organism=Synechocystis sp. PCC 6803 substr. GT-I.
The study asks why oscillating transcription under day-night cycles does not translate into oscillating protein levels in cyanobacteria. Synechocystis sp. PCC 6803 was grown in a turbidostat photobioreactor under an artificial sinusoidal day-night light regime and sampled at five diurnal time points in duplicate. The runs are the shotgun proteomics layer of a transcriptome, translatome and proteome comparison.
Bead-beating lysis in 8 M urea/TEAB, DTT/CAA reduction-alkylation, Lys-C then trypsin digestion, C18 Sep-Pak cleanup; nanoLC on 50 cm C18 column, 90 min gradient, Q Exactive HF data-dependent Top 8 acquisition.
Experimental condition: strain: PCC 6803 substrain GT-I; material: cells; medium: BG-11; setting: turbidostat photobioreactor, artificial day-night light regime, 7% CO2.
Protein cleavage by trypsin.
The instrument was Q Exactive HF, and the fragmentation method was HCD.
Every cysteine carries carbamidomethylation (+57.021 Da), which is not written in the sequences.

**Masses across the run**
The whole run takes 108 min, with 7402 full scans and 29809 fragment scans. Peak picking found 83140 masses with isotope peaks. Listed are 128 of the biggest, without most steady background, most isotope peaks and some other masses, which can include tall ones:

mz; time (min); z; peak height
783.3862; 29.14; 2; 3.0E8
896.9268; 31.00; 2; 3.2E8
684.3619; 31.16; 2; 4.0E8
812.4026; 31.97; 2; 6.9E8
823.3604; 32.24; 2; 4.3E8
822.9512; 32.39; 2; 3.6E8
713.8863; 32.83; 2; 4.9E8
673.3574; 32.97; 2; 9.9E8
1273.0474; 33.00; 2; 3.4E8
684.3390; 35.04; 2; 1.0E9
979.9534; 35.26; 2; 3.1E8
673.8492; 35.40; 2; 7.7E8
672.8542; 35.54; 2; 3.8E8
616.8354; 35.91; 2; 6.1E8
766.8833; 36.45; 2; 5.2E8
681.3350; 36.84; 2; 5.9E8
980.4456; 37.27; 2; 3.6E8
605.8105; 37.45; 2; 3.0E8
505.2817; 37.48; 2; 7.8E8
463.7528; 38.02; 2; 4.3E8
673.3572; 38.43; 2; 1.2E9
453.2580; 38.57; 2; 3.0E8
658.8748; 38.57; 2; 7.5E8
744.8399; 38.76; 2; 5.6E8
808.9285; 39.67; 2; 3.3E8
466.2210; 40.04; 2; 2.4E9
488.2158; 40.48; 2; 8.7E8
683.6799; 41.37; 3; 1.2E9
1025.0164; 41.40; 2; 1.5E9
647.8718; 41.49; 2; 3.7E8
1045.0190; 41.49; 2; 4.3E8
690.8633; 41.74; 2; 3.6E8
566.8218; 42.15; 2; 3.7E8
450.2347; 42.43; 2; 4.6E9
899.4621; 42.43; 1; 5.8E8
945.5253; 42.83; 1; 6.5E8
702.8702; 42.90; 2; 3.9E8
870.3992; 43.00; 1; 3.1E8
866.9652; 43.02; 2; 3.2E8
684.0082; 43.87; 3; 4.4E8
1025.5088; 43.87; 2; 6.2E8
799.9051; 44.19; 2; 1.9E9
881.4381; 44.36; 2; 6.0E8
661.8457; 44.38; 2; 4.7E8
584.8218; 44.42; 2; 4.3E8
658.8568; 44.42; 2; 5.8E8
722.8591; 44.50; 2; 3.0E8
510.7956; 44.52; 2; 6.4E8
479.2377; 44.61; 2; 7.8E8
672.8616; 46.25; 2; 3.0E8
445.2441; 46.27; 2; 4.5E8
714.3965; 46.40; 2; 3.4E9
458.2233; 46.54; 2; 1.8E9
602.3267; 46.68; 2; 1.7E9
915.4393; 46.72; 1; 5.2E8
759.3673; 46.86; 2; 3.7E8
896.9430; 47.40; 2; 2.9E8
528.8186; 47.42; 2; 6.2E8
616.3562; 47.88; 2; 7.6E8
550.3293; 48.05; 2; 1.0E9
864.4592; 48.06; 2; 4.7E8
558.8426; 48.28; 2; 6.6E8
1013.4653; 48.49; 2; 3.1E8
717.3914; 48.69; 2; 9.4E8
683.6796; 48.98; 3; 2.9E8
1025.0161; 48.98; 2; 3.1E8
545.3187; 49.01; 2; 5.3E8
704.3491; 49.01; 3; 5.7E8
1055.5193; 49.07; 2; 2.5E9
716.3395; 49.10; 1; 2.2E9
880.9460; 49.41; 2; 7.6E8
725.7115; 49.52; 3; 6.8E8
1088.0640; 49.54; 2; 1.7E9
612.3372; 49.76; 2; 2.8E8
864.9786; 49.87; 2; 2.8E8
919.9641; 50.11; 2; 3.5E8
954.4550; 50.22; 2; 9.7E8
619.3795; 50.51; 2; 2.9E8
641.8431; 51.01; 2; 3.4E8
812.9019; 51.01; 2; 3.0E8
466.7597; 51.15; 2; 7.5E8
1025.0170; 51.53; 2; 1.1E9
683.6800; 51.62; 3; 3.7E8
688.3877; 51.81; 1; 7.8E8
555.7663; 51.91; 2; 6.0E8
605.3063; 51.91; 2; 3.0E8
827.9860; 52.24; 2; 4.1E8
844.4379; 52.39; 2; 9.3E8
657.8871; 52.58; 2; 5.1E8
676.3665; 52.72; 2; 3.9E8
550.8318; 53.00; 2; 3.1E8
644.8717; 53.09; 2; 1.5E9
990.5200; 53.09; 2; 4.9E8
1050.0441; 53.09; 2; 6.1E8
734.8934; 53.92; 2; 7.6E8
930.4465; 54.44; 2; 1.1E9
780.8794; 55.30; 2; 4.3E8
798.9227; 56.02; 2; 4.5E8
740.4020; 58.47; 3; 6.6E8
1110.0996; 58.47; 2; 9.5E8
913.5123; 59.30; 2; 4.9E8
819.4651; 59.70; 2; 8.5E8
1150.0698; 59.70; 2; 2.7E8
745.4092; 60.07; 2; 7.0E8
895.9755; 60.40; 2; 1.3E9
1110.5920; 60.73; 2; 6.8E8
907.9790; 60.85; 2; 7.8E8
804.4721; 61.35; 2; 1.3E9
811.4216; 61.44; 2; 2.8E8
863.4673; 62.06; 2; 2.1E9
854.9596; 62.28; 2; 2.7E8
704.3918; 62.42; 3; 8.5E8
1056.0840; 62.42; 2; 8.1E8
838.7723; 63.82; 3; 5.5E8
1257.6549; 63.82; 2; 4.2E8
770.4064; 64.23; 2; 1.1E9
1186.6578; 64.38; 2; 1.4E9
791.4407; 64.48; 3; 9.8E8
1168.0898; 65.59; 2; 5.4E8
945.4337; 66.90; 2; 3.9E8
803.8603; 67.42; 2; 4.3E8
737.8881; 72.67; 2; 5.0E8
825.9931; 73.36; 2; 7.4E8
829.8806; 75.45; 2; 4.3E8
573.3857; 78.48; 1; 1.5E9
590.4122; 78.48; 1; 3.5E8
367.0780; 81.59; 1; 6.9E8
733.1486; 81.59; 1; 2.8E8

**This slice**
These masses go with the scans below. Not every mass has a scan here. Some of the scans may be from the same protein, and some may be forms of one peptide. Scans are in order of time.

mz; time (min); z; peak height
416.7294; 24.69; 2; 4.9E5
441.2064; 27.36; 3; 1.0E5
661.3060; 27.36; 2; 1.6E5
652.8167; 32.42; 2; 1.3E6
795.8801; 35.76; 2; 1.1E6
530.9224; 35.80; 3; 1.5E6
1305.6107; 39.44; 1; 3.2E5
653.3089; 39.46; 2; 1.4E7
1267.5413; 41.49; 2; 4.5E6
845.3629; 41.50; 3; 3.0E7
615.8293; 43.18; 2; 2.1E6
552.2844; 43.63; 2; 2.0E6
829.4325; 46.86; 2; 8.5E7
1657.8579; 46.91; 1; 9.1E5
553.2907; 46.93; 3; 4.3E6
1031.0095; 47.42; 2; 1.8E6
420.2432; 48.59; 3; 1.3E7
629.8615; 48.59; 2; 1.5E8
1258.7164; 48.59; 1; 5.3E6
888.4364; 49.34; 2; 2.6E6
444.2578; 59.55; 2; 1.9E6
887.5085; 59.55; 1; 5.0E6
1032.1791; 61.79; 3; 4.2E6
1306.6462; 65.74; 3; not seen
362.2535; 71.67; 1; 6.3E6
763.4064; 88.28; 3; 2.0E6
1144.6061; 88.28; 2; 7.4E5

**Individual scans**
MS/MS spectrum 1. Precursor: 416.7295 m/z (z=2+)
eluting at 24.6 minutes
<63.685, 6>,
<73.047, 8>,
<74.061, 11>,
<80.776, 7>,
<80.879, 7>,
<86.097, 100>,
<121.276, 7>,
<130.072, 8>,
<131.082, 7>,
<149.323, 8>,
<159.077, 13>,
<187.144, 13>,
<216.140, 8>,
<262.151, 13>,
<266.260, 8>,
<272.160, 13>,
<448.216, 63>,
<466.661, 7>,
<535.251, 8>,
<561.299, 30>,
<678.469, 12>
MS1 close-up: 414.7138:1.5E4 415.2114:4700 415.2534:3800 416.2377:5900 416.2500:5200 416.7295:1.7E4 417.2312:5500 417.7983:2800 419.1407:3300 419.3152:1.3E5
Hits:
1. TGLIGESR: very strong
Protein: D-fructose 1,6-bisphosphatase class 2/sedoheptulose 1,7-bisphosphatase (slr2094, P73922)
Peak labels:
mz,ion
262.151,y2
448.216,y4
561.299,y5
159.077,b2
272.160,b3
74.061,a1
131.082,a2
86.097,Imm-L/I

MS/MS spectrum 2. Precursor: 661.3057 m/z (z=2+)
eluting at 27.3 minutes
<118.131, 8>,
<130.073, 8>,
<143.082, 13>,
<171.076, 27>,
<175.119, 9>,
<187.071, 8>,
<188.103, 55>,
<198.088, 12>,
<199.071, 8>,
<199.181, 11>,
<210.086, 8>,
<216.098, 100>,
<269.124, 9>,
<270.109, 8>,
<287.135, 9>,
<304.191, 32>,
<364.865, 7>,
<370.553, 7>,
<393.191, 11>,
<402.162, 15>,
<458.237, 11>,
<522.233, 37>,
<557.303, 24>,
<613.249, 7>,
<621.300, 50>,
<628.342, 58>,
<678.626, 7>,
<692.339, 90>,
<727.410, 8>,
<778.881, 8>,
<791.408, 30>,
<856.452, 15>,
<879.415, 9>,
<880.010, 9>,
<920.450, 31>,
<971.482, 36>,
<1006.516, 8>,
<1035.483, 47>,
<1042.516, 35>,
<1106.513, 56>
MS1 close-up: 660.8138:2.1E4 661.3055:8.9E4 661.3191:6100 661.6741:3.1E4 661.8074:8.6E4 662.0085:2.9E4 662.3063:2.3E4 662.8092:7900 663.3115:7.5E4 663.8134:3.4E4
Hits:
1. NTADQ[Deamidated]VAVEAM[Oxidation]R: very strong
Protein: D-fructose 1,6-bisphosphatase class 2/sedoheptulose 1,7-bisphosphatase (slr2094, P73922)
Peak labels:
mz,ion
175.119,y1
393.191,y3
522.233,y4
621.300,y5
692.339,y6
791.408,y7
920.450,y8
1035.483,y9
1106.513,y10
216.098,b2
287.135,b3
402.162,b4
458.237,y4-CH4SO
557.303,y5-CH4SO
628.342,y6-CH4SO
727.410,y7-CH4SO
856.452,y8-CH4SO
971.482,y9-CH4SO
1042.516,y10-CH4SO
198.088,b2-H2O
199.071,b2-NH3
269.124,b3-H2O
270.109,b3-NH3
613.249,b6-NH3
188.103,a2
187.071,int. AD

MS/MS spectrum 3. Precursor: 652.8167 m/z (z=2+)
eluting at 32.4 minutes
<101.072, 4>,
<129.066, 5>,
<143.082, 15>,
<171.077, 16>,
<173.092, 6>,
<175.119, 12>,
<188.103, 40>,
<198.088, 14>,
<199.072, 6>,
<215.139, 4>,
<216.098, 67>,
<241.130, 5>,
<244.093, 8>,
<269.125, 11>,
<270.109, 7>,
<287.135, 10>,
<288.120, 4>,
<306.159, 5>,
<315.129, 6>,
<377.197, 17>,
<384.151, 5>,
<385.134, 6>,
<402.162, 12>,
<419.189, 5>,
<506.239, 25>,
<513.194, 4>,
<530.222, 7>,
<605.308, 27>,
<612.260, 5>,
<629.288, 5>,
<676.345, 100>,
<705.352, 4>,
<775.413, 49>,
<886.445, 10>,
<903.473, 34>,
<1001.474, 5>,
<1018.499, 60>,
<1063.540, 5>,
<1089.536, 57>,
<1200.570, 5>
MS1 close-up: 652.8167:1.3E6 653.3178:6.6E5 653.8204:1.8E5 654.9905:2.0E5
Compared with scan 2, the neutral mass is about 16.98 Da lighter. The peaks in common include that scan's b2, b3, b4 and y1. Shifted by that mass: scan 2's y8 to 903.473, y9 to 1018.499, y10 to 1089.536.
Hits:
1. NTADQVAVEAMR: very strong
Protein: D-fructose 1,6-bisphosphatase class 2/sedoheptulose 1,7-bisphosphatase (slr2094, P73922)
Peak labels:
mz,ion
175.119,y1
306.159,y2
377.197,y3
506.239,y4
605.308,y5
676.345,y6
775.413,y7
903.473,y8
1018.499,y9
1089.536,y10
216.098,b2
287.135,b3
402.162,b4
530.222,b5
629.288,b6
886.445,y8-NH3
1001.474,y9-NH3
198.088,b2-H2O
199.072,b2-NH3
269.125,b3-H2O
270.109,b3-NH3
384.151,b4-H2O
385.134,b4-NH3
513.194,b5-NH3
612.260,b6-NH3
188.103,a2
173.092,int. TA
244.093,int. DQ
288.120,int. TAD
315.129,int. ADQ
101.072,Imm-Q

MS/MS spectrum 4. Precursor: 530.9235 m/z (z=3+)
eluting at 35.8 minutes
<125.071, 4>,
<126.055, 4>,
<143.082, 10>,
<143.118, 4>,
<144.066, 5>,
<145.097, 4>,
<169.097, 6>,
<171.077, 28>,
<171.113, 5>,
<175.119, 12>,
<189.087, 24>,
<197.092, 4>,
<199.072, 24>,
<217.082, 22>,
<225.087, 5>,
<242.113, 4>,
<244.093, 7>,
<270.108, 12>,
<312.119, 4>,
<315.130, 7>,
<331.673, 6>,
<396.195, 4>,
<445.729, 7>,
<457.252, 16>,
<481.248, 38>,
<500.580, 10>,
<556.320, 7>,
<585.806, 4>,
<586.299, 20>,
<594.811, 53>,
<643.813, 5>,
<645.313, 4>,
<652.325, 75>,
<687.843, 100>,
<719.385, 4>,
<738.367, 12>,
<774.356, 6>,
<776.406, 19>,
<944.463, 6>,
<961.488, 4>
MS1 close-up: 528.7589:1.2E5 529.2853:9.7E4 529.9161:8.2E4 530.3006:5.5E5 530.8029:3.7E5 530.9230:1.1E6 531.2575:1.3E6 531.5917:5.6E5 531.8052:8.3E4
Hits:
1. N[Deamidated]TADQVAVEAMRER: very strong
Protein: D-fructose 1,6-bisphosphatase class 2/sedoheptulose 1,7-bisphosphatase (slr2094, P73922)
Peak labels:
mz,ion
175.119,y1
331.673,y5++
396.195,y6++
445.729,y7++
961.488,y8
481.248,y8++
594.811,y10++
652.325,y11++
687.843,y12++
738.367,y13++
217.082,b2
645.313,y5-NH3
774.356,y6-NH3
944.463,y8-NH3
585.806,y10-H2O++
586.299,y10-NH3++
643.813,y11-NH3++
199.072,b2-H2O
270.108,b3-H2O
189.087,a2
143.118,int. VA-CO
171.113,int. VA
244.093,int. DQ
315.130,int. ADQ

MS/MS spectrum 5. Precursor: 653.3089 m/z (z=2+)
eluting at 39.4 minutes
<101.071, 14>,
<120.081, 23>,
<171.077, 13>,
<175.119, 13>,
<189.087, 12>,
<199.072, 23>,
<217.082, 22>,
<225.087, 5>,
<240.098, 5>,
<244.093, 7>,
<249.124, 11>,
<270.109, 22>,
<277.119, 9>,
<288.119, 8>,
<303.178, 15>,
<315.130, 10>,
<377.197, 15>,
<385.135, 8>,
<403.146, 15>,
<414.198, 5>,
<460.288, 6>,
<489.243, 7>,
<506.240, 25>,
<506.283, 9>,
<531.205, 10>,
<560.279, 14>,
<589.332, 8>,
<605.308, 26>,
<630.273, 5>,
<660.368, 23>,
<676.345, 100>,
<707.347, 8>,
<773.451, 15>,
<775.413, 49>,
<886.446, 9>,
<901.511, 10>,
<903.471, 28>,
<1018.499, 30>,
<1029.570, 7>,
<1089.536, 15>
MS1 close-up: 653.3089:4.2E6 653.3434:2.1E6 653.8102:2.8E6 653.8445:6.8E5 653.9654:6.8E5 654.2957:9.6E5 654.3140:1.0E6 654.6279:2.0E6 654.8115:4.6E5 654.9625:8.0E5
Compared with scan 3, this peptide measures about 0.98 Da heavier. The peaks in common include scan 3's y3, y4, y5, y6, y7, y8, y9 and y10. Moved by the same mass: that scan's b2 to 217.082, b3 to 288.119, b4 to 403.146, b5 to 531.205, b6 to 630.273.
Hits:
1. N[Deamidated]TADQVAVEAMR: very strong
Protein: D-fructose 1,6-bisphosphatase class 2/sedoheptulose 1,7-bisphosphatase (slr2094, P73922)
Peak labels:
mz,ion
175.119,y1
377.197,y3
506.240,y4
605.308,y5
676.345,y6
775.413,y7
903.471,y8
1018.499,y9
1089.536,y10
217.082,b2
288.119,b3
403.146,b4
531.205,b5
630.273,b6
886.446,y8-NH3
199.072,b2-H2O
270.109,b3-H2O
385.135,b4-H2O
189.087,a2
244.093,int. DQ
315.130,int. ADQ
414.198,int. ADQV
101.071,Imm-Q

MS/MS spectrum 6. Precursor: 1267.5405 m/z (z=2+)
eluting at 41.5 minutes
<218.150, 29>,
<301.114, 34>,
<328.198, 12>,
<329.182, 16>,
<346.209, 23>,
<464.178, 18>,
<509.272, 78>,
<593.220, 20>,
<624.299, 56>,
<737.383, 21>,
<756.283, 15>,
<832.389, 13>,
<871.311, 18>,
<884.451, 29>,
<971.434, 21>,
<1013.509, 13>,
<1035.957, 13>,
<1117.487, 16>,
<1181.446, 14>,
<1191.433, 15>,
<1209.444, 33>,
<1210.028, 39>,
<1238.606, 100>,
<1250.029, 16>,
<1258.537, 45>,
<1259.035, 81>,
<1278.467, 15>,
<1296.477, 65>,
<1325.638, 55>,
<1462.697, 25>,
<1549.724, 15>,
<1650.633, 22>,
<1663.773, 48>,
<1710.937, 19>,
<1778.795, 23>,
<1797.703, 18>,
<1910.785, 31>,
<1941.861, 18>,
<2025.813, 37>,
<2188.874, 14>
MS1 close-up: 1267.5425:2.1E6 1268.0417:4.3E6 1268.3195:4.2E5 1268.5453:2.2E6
Hits:
1. N[Deamidated]GQYEYDGGSHSPQEFIDYQAK: very strong
Protein: Enolase (eno, P77972)
Peak labels:
mz,ion
218.150,y2
346.209,y3
509.272,y4
624.299,y5
737.383,y6
884.451,y7
1238.606,y10
1325.638,y11
1462.697,y12
1549.724,y13
1663.773,y15
832.389,y15++
1778.795,y16
1941.861,y17
971.434,y17++
1035.957,y18++
1117.487,y19++
1210.028,y21++
301.114,b3
464.178,b4
593.220,b5
756.283,b6
871.311,b7
1209.444,b11
1296.477,b12
1650.633,b15
1797.703,b16
1910.785,b17
2025.813,b18
2188.874,b19
328.198,y3-H2O
329.182,y3-NH3
1191.433,b11-H2O
1278.467,b12-H2O
1181.446,a11
1258.537,precursor-H2O++
1259.035,precursor-NH3++

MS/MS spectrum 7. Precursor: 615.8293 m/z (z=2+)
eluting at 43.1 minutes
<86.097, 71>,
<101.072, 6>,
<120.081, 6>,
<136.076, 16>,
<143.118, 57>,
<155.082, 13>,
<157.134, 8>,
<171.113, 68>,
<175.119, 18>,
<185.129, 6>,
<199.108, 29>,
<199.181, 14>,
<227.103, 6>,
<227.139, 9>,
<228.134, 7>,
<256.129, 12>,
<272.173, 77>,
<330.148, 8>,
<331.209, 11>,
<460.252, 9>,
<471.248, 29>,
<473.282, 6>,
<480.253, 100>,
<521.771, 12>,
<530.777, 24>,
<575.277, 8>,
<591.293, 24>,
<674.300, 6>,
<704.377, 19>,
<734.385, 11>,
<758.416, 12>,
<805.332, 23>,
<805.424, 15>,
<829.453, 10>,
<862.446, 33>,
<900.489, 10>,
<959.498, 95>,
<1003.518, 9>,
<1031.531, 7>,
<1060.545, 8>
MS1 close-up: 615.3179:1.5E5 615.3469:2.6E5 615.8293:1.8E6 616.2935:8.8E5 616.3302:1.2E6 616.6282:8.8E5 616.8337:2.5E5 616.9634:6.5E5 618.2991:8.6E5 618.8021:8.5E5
Hits:
1. GITPGTLMEGVR: very strong
Protein: D-fructose 1,6-bisphosphatase class 2/sedoheptulose 1,7-bisphosphatase (slr2094, P73922)
Peak labels:
mz,ion
175.119,y1
331.209,y3
460.252,y4
591.293,y5
704.377,y6
805.424,y7
862.446,y8
959.498,y9
480.253,y9++
1060.545,y10
530.777,y10++
171.113,b2
471.248,y9-H2O++
521.771,y10-H2O++
143.118,a2
155.082,int. PG
199.108,int. TP
256.129,int. TPG
86.097,Imm-L/I

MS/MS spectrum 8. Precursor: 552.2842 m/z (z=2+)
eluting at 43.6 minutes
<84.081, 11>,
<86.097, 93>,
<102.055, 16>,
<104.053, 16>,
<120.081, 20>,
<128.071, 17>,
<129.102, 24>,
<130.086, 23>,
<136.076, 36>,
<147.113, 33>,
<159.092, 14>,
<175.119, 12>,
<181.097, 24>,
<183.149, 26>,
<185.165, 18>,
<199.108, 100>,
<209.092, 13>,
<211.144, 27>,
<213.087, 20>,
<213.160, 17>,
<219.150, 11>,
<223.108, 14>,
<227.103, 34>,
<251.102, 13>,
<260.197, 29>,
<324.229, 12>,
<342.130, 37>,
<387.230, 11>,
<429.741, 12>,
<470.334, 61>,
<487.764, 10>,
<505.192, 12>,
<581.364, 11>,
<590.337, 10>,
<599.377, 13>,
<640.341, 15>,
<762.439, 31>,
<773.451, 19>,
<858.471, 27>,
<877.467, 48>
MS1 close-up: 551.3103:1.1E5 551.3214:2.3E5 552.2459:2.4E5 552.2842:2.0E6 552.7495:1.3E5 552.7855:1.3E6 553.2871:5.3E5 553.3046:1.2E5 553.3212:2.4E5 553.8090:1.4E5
Hits:
1. [Delta:H(2)C(2)]-EADYEPILK: strong
Protein: Slr2070 protein (slr2070, P73370)
Peak labels:
mz,ion
147.113,y1
260.197,y2
470.334,y4
599.377,y5
762.439,y6
877.467,y7
227.103,b2
342.130,b3
505.192,b4
129.102,y1-H2O
130.086,y1-NH3
581.364,y5-H2O
209.092,b2-H2O
128.071,a1
199.108,a2
183.149,int. PI-CO
211.144,int. PI
324.229,int. PIL
84.081,Imm-K-NH3
86.097,Imm-L/I
102.055,Imm-E
136.076,Imm-Y

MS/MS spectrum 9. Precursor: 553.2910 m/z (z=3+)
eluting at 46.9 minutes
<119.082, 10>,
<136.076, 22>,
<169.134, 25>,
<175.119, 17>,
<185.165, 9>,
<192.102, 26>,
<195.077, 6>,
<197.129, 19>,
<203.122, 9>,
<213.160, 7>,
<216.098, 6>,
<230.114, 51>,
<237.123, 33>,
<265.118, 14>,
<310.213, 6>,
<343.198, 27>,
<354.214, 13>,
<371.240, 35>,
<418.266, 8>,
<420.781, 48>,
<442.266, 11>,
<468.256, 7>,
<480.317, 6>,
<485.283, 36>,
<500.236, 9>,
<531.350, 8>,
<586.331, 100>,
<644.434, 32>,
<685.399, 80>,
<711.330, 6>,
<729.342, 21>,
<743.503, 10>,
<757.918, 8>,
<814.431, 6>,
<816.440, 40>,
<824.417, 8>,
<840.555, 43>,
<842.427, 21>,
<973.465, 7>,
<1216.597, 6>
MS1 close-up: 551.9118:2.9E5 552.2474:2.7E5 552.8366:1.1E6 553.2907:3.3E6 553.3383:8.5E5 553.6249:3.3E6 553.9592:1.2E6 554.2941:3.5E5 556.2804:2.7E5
Hits:
1. TQLVGDDLMVTNPVR: very strong
Protein: Enolase (eno, P77972)
Peak labels:
mz,ion
175.119,y1
371.240,y3
485.283,y4
586.331,y5
685.399,y6
816.440,y7
1216.597,y11
230.114,b2
343.198,b3
442.266,b4
729.342,b7
842.427,b8
973.465,b9
354.214,y3-NH3
468.256,y4-NH3
711.330,b7-H2O
824.417,b8-H2O
814.431,a8
169.134,int. PV-CO
185.165,int. LV-CO
197.129,int. PV
213.160,int. LV
216.098,int. TN
Looks chimeric with: YTPVLLGITK (2+, m/z 552.84): b2 265.118, y4 418.266, y5 531.350, y6 644.434, y7 743.503, y8 840.555

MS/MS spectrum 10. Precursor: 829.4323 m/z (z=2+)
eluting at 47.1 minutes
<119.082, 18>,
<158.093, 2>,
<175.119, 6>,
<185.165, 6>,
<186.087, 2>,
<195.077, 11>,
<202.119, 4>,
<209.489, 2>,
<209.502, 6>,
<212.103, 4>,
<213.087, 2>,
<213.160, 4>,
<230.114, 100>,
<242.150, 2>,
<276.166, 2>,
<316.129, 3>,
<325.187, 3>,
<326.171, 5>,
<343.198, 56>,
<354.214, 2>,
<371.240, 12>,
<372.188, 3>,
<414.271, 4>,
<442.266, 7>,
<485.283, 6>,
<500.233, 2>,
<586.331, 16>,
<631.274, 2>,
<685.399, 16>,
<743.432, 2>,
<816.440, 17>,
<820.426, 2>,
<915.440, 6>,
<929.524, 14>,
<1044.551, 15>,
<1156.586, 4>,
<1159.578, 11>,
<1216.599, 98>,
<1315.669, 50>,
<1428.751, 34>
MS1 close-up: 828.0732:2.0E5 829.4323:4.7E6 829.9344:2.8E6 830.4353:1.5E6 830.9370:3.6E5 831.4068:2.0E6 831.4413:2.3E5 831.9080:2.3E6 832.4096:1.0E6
Same neutral mass as scan 9, at another charge and at about the same time. Recurring here: scan 9's b4, y1, y3, y4, y5, y6, y7 and y11.
Hits:
1. TQLVGDDLMVTNPVR: very strong
Protein: Enolase (eno, P77972)
Peak labels:
mz,ion
175.119,y1
371.240,y3
485.283,y4
586.331,y5
685.399,y6
816.440,y7
929.524,y8
1044.551,y9
1159.578,y10
1216.599,y11
1315.669,y12
1428.751,y13
230.114,b2
343.198,b3
442.266,b4
158.093,y1-NH3
354.214,y3-NH3
212.103,b2-H2O
213.087,b2-NH3
325.187,b3-H2O
326.171,b3-NH3
202.119,a2
414.271,a4
820.426,precursor-H2O++
185.165,int. LV-CO
213.160,int. LV
242.150,int. QL

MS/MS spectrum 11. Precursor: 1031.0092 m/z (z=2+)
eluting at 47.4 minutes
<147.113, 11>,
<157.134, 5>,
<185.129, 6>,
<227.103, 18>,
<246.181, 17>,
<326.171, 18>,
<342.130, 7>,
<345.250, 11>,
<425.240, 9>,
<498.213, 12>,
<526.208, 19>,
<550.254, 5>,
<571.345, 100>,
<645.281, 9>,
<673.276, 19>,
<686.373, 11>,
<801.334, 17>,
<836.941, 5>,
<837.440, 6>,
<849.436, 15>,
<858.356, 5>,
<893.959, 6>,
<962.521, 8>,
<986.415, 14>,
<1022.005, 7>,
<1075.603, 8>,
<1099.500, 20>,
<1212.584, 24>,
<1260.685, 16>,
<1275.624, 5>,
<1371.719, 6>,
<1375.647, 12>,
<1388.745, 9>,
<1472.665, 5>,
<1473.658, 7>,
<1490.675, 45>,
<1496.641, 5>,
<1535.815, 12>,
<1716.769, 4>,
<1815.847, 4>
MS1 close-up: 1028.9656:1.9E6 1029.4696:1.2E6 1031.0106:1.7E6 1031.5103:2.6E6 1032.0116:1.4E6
Hits: no reliable match

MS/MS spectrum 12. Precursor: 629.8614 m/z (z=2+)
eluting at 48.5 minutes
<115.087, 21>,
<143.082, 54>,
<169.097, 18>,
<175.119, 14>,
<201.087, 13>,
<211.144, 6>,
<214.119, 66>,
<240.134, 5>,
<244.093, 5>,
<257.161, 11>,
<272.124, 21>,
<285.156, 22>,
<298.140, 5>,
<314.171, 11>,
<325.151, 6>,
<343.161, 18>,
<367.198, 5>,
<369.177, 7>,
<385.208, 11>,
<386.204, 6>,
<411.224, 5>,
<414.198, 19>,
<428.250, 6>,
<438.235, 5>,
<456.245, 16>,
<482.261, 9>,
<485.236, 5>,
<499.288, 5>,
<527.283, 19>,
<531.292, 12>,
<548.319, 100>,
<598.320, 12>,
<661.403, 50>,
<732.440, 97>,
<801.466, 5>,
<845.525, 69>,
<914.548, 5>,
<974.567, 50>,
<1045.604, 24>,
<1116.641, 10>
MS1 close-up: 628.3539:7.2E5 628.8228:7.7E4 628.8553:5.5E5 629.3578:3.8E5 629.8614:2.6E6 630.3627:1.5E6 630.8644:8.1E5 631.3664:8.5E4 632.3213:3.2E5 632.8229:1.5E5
Hits:
1. AAAAELAIPLYR: very strong
Protein: Enolase (eno, P77972)
Peak labels:
mz,ion
175.119,y1
548.319,y4
661.403,y5
732.440,y6
845.525,y7
974.567,y8
1045.604,y9
1116.641,y10
143.082,b2
214.119,b3
285.156,b4
414.198,b5
527.283,b6
598.320,b7
531.292,y4-NH3
115.087,a2
257.161,a4
386.204,a5
499.288,a6
201.087,int. AE
211.144,int. IP
272.124,int. AAE
314.171,int. AEL
343.161,int. AAAE
385.208,int. AAEL

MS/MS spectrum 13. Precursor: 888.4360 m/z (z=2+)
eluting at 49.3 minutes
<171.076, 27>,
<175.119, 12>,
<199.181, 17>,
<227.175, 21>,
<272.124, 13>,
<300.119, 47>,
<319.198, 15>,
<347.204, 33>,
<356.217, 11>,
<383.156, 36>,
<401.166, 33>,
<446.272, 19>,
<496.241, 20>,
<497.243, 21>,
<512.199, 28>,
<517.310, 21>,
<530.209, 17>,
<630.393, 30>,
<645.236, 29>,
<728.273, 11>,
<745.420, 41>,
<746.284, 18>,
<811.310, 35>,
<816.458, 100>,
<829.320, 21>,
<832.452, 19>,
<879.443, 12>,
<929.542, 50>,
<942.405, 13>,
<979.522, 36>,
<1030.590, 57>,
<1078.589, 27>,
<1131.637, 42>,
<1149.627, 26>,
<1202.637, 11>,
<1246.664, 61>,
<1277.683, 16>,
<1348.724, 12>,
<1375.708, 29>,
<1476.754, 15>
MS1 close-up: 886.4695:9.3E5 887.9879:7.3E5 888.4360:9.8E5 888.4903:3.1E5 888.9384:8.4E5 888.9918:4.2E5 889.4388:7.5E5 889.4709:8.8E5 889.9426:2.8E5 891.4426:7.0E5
Hits:
1. [Delta:H(2)C(2)]-SGETEDTTIADLAVATR: strong
Protein: Enolase (eno, P77972)
Peak labels:
mz,ion
175.119,y1
347.204,y3
446.272,y4
517.310,y5
630.393,y6
745.420,y7
816.458,y8
929.542,y9
1030.590,y10
1131.637,y11
1246.664,y12
1375.708,y13
1476.754,y14
171.076,b2
300.119,b3
401.166,b4
530.209,b5
645.236,b6
746.284,b7
383.156,b4-H2O
512.199,b5-H2O
728.273,b7-H2O
829.320,b8-H2O
942.405,b9-H2O
272.124,a3

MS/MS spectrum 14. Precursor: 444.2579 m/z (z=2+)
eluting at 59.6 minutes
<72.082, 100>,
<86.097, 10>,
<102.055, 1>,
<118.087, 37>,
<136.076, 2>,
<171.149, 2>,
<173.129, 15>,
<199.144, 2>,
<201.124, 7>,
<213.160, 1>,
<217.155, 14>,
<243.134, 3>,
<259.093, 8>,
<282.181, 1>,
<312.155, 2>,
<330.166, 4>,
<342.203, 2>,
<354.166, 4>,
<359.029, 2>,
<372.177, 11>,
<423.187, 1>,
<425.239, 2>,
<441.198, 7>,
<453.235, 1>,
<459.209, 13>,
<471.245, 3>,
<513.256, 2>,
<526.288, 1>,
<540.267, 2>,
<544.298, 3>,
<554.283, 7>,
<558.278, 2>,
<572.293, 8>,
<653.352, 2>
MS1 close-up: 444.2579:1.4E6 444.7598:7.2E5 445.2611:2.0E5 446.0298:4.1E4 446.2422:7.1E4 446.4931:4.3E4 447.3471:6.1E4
Hits:
1. SIEELVVV: very strong
Protein: D-fructose 1,6-bisphosphatase class 2/sedoheptulose 1,7-bisphosphatase (slr2094, P73922)
Peak labels:
mz,ion
118.087,y1
217.155,y2
201.124,b2
330.166,b3
459.209,b4
572.293,b5
199.144,y2-H2O
312.155,b3-H2O
441.198,b4-H2O
554.283,b5-H2O
653.352,b6-H2O
173.129,a2
544.298,a5
213.160,int. LV
243.134,int. IE
259.093,int. EE
342.203,int. ELV
354.166,int. IEE-H2O
372.177,int. IEE
471.245,int. EELV
72.082,Imm-V
86.097,Imm-L/I
102.055,Imm-E

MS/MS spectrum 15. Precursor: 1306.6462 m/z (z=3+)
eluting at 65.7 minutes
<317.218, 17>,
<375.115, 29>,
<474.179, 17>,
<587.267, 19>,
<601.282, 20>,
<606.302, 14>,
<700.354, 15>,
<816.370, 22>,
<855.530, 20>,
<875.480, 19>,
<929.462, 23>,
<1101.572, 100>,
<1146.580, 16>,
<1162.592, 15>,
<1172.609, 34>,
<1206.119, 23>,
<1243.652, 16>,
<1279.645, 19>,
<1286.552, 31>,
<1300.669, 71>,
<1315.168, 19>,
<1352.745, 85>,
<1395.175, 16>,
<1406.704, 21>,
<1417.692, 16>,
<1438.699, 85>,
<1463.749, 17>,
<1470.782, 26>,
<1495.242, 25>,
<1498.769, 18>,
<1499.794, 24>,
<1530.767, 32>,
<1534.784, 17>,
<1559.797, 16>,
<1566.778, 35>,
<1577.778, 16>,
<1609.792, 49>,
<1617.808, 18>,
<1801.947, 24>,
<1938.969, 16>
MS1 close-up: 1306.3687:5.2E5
Hits:
1. LISDGDVSAAISCAFSGTNIHALM[Oxidation]GIGAAPEGVISAAAMR: very strong
Protein: D-fructose 1,6-bisphosphatase class 2/sedoheptulose 1,7-bisphosphatase (slr2094, P73922)
Peak labels:
mz,ion
606.302,y6
875.480,y9
1101.572,y11
1172.609,y12
1243.652,y13
1300.669,y14
1470.782,y16
1617.808,y17
1801.947,y19
1938.969,y20
1162.592,y24++
1206.119,y25++
1279.645,y26++
1315.168,y27++
1395.175,y28++
1438.699,y29++
1495.242,y30++
1530.767,y31++
1609.792,y33++
601.282,b6
700.354,b7
929.462,b10
1406.704,y29-CH4SO++
1498.769,y31-CH4SO++
375.115,int. SDGD

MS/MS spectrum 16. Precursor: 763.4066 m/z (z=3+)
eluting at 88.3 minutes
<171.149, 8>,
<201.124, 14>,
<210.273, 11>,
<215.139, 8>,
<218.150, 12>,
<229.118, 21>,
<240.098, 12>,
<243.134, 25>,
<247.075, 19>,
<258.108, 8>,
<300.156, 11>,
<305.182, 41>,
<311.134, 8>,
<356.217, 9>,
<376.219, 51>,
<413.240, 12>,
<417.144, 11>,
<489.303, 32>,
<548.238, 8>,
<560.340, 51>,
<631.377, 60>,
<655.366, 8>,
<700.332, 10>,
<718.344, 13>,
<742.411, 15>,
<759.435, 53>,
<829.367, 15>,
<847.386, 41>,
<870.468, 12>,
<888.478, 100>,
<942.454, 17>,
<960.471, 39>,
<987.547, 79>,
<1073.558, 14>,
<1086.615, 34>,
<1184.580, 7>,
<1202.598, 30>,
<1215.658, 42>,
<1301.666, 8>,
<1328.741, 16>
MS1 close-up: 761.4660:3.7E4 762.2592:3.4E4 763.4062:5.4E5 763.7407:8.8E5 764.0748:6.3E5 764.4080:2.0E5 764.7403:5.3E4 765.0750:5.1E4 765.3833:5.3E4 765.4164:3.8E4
Hits:
1. MDSTLGLEIIEVVEQAAIASAK: very strong
Protein: D-fructose 1,6-bisphosphatase class 2/sedoheptulose 1,7-bisphosphatase (slr2094, P73922)
Peak labels:
mz,ion
218.150,y2
305.182,y3
376.219,y4
489.303,y5
560.340,y6
631.377,y7
759.435,y8
888.478,y9
987.547,y10
1086.615,y11
1215.658,y12
1328.741,y13
247.075,b2
548.238,b5
718.344,b7
847.386,b8
960.471,b9
1073.558,b10
1202.598,b11
1301.666,b12
201.124,y2-NH3
742.411,y8-NH3
870.468,y9-H2O
417.144,b4-H2O
700.332,b7-H2O
942.454,b9-H2O
1184.580,b11-H2O
215.139,int. TL
229.118,int. EV
240.098,int. EQ-H2O
243.134,int. LE
258.108,int. EQ
300.156,int. GLE
356.217,int. LEI
413.240,int. LGLE

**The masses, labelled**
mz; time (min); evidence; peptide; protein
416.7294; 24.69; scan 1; TGLIGESR; slr2094
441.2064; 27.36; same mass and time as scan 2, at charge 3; NTADQ[Deamidated]VAVEAM[Oxidation]R; slr2094
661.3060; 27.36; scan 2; NTADQ[Deamidated]VAVEAM[Oxidation]R; slr2094
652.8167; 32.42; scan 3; NTADQVAVEAMR; slr2094
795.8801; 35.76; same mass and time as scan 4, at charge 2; N[Deamidated]TADQVAVEAMRER; slr2094
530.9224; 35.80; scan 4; N[Deamidated]TADQVAVEAMRER; slr2094
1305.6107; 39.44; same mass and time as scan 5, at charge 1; N[Deamidated]TADQVAVEAMR; slr2094
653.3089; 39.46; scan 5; N[Deamidated]TADQVAVEAMR; slr2094
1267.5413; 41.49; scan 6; N[Deamidated]GQYEYDGGSHSPQEFIDYQAK; eno
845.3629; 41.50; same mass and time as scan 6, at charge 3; N[Deamidated]GQYEYDGGSHSPQEFIDYQAK; eno
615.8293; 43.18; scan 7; GITPGTLMEGVR; slr2094
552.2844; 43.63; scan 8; [Delta:H(2)C(2)]-EADYEPILK; Slr2070 protein (P73370)
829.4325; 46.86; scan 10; TQLVGDDLMVTNPVR; eno
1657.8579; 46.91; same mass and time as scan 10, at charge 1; TQLVGDDLMVTNPVR; eno
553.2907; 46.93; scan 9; TQLVGDDLMVTNPVR; eno
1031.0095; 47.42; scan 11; unknown; -
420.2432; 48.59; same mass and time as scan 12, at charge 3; AAAAELAIPLYR; eno
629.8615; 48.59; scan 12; AAAAELAIPLYR; eno
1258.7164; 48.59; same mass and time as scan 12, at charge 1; AAAAELAIPLYR; eno
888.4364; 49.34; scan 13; [Delta:H(2)C(2)]-SGETEDTTIADLAVATR; eno
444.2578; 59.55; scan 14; SIEELVVV; slr2094
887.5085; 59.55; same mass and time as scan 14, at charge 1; SIEELVVV; slr2094
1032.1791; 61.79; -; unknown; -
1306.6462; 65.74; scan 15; LISDGDVSAAISCAFSGTNIHALM[Oxidation]GIGAAPEGVISAAAMR; slr2094
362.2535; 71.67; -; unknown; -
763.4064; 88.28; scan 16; MDSTLGLEIIEVVEQAAIASAK; slr2094
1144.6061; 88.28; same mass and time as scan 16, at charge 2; MDSTLGLEIIEVVEQAAIASAK; slr2094

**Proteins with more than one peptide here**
- Scans 1, 2, 3, 4, 5, 7, 14, 15 and 16: 7 peptides of D-fructose 1,6-bisphosphatase class 2/sedoheptulose 1,7-bisphosphatase (slr2094, P73922). These scans cover residues 1-22, 30-43, 165-172, 195-234, 253-260 and 296-307 of its 345 residues.
- Scans 6, 9, 10, 12 and 13: 4 peptides of Enolase (eno, P77972). These scans cover residues 126-137, 257-278, 311-325 and 371-387 of its 432 residues.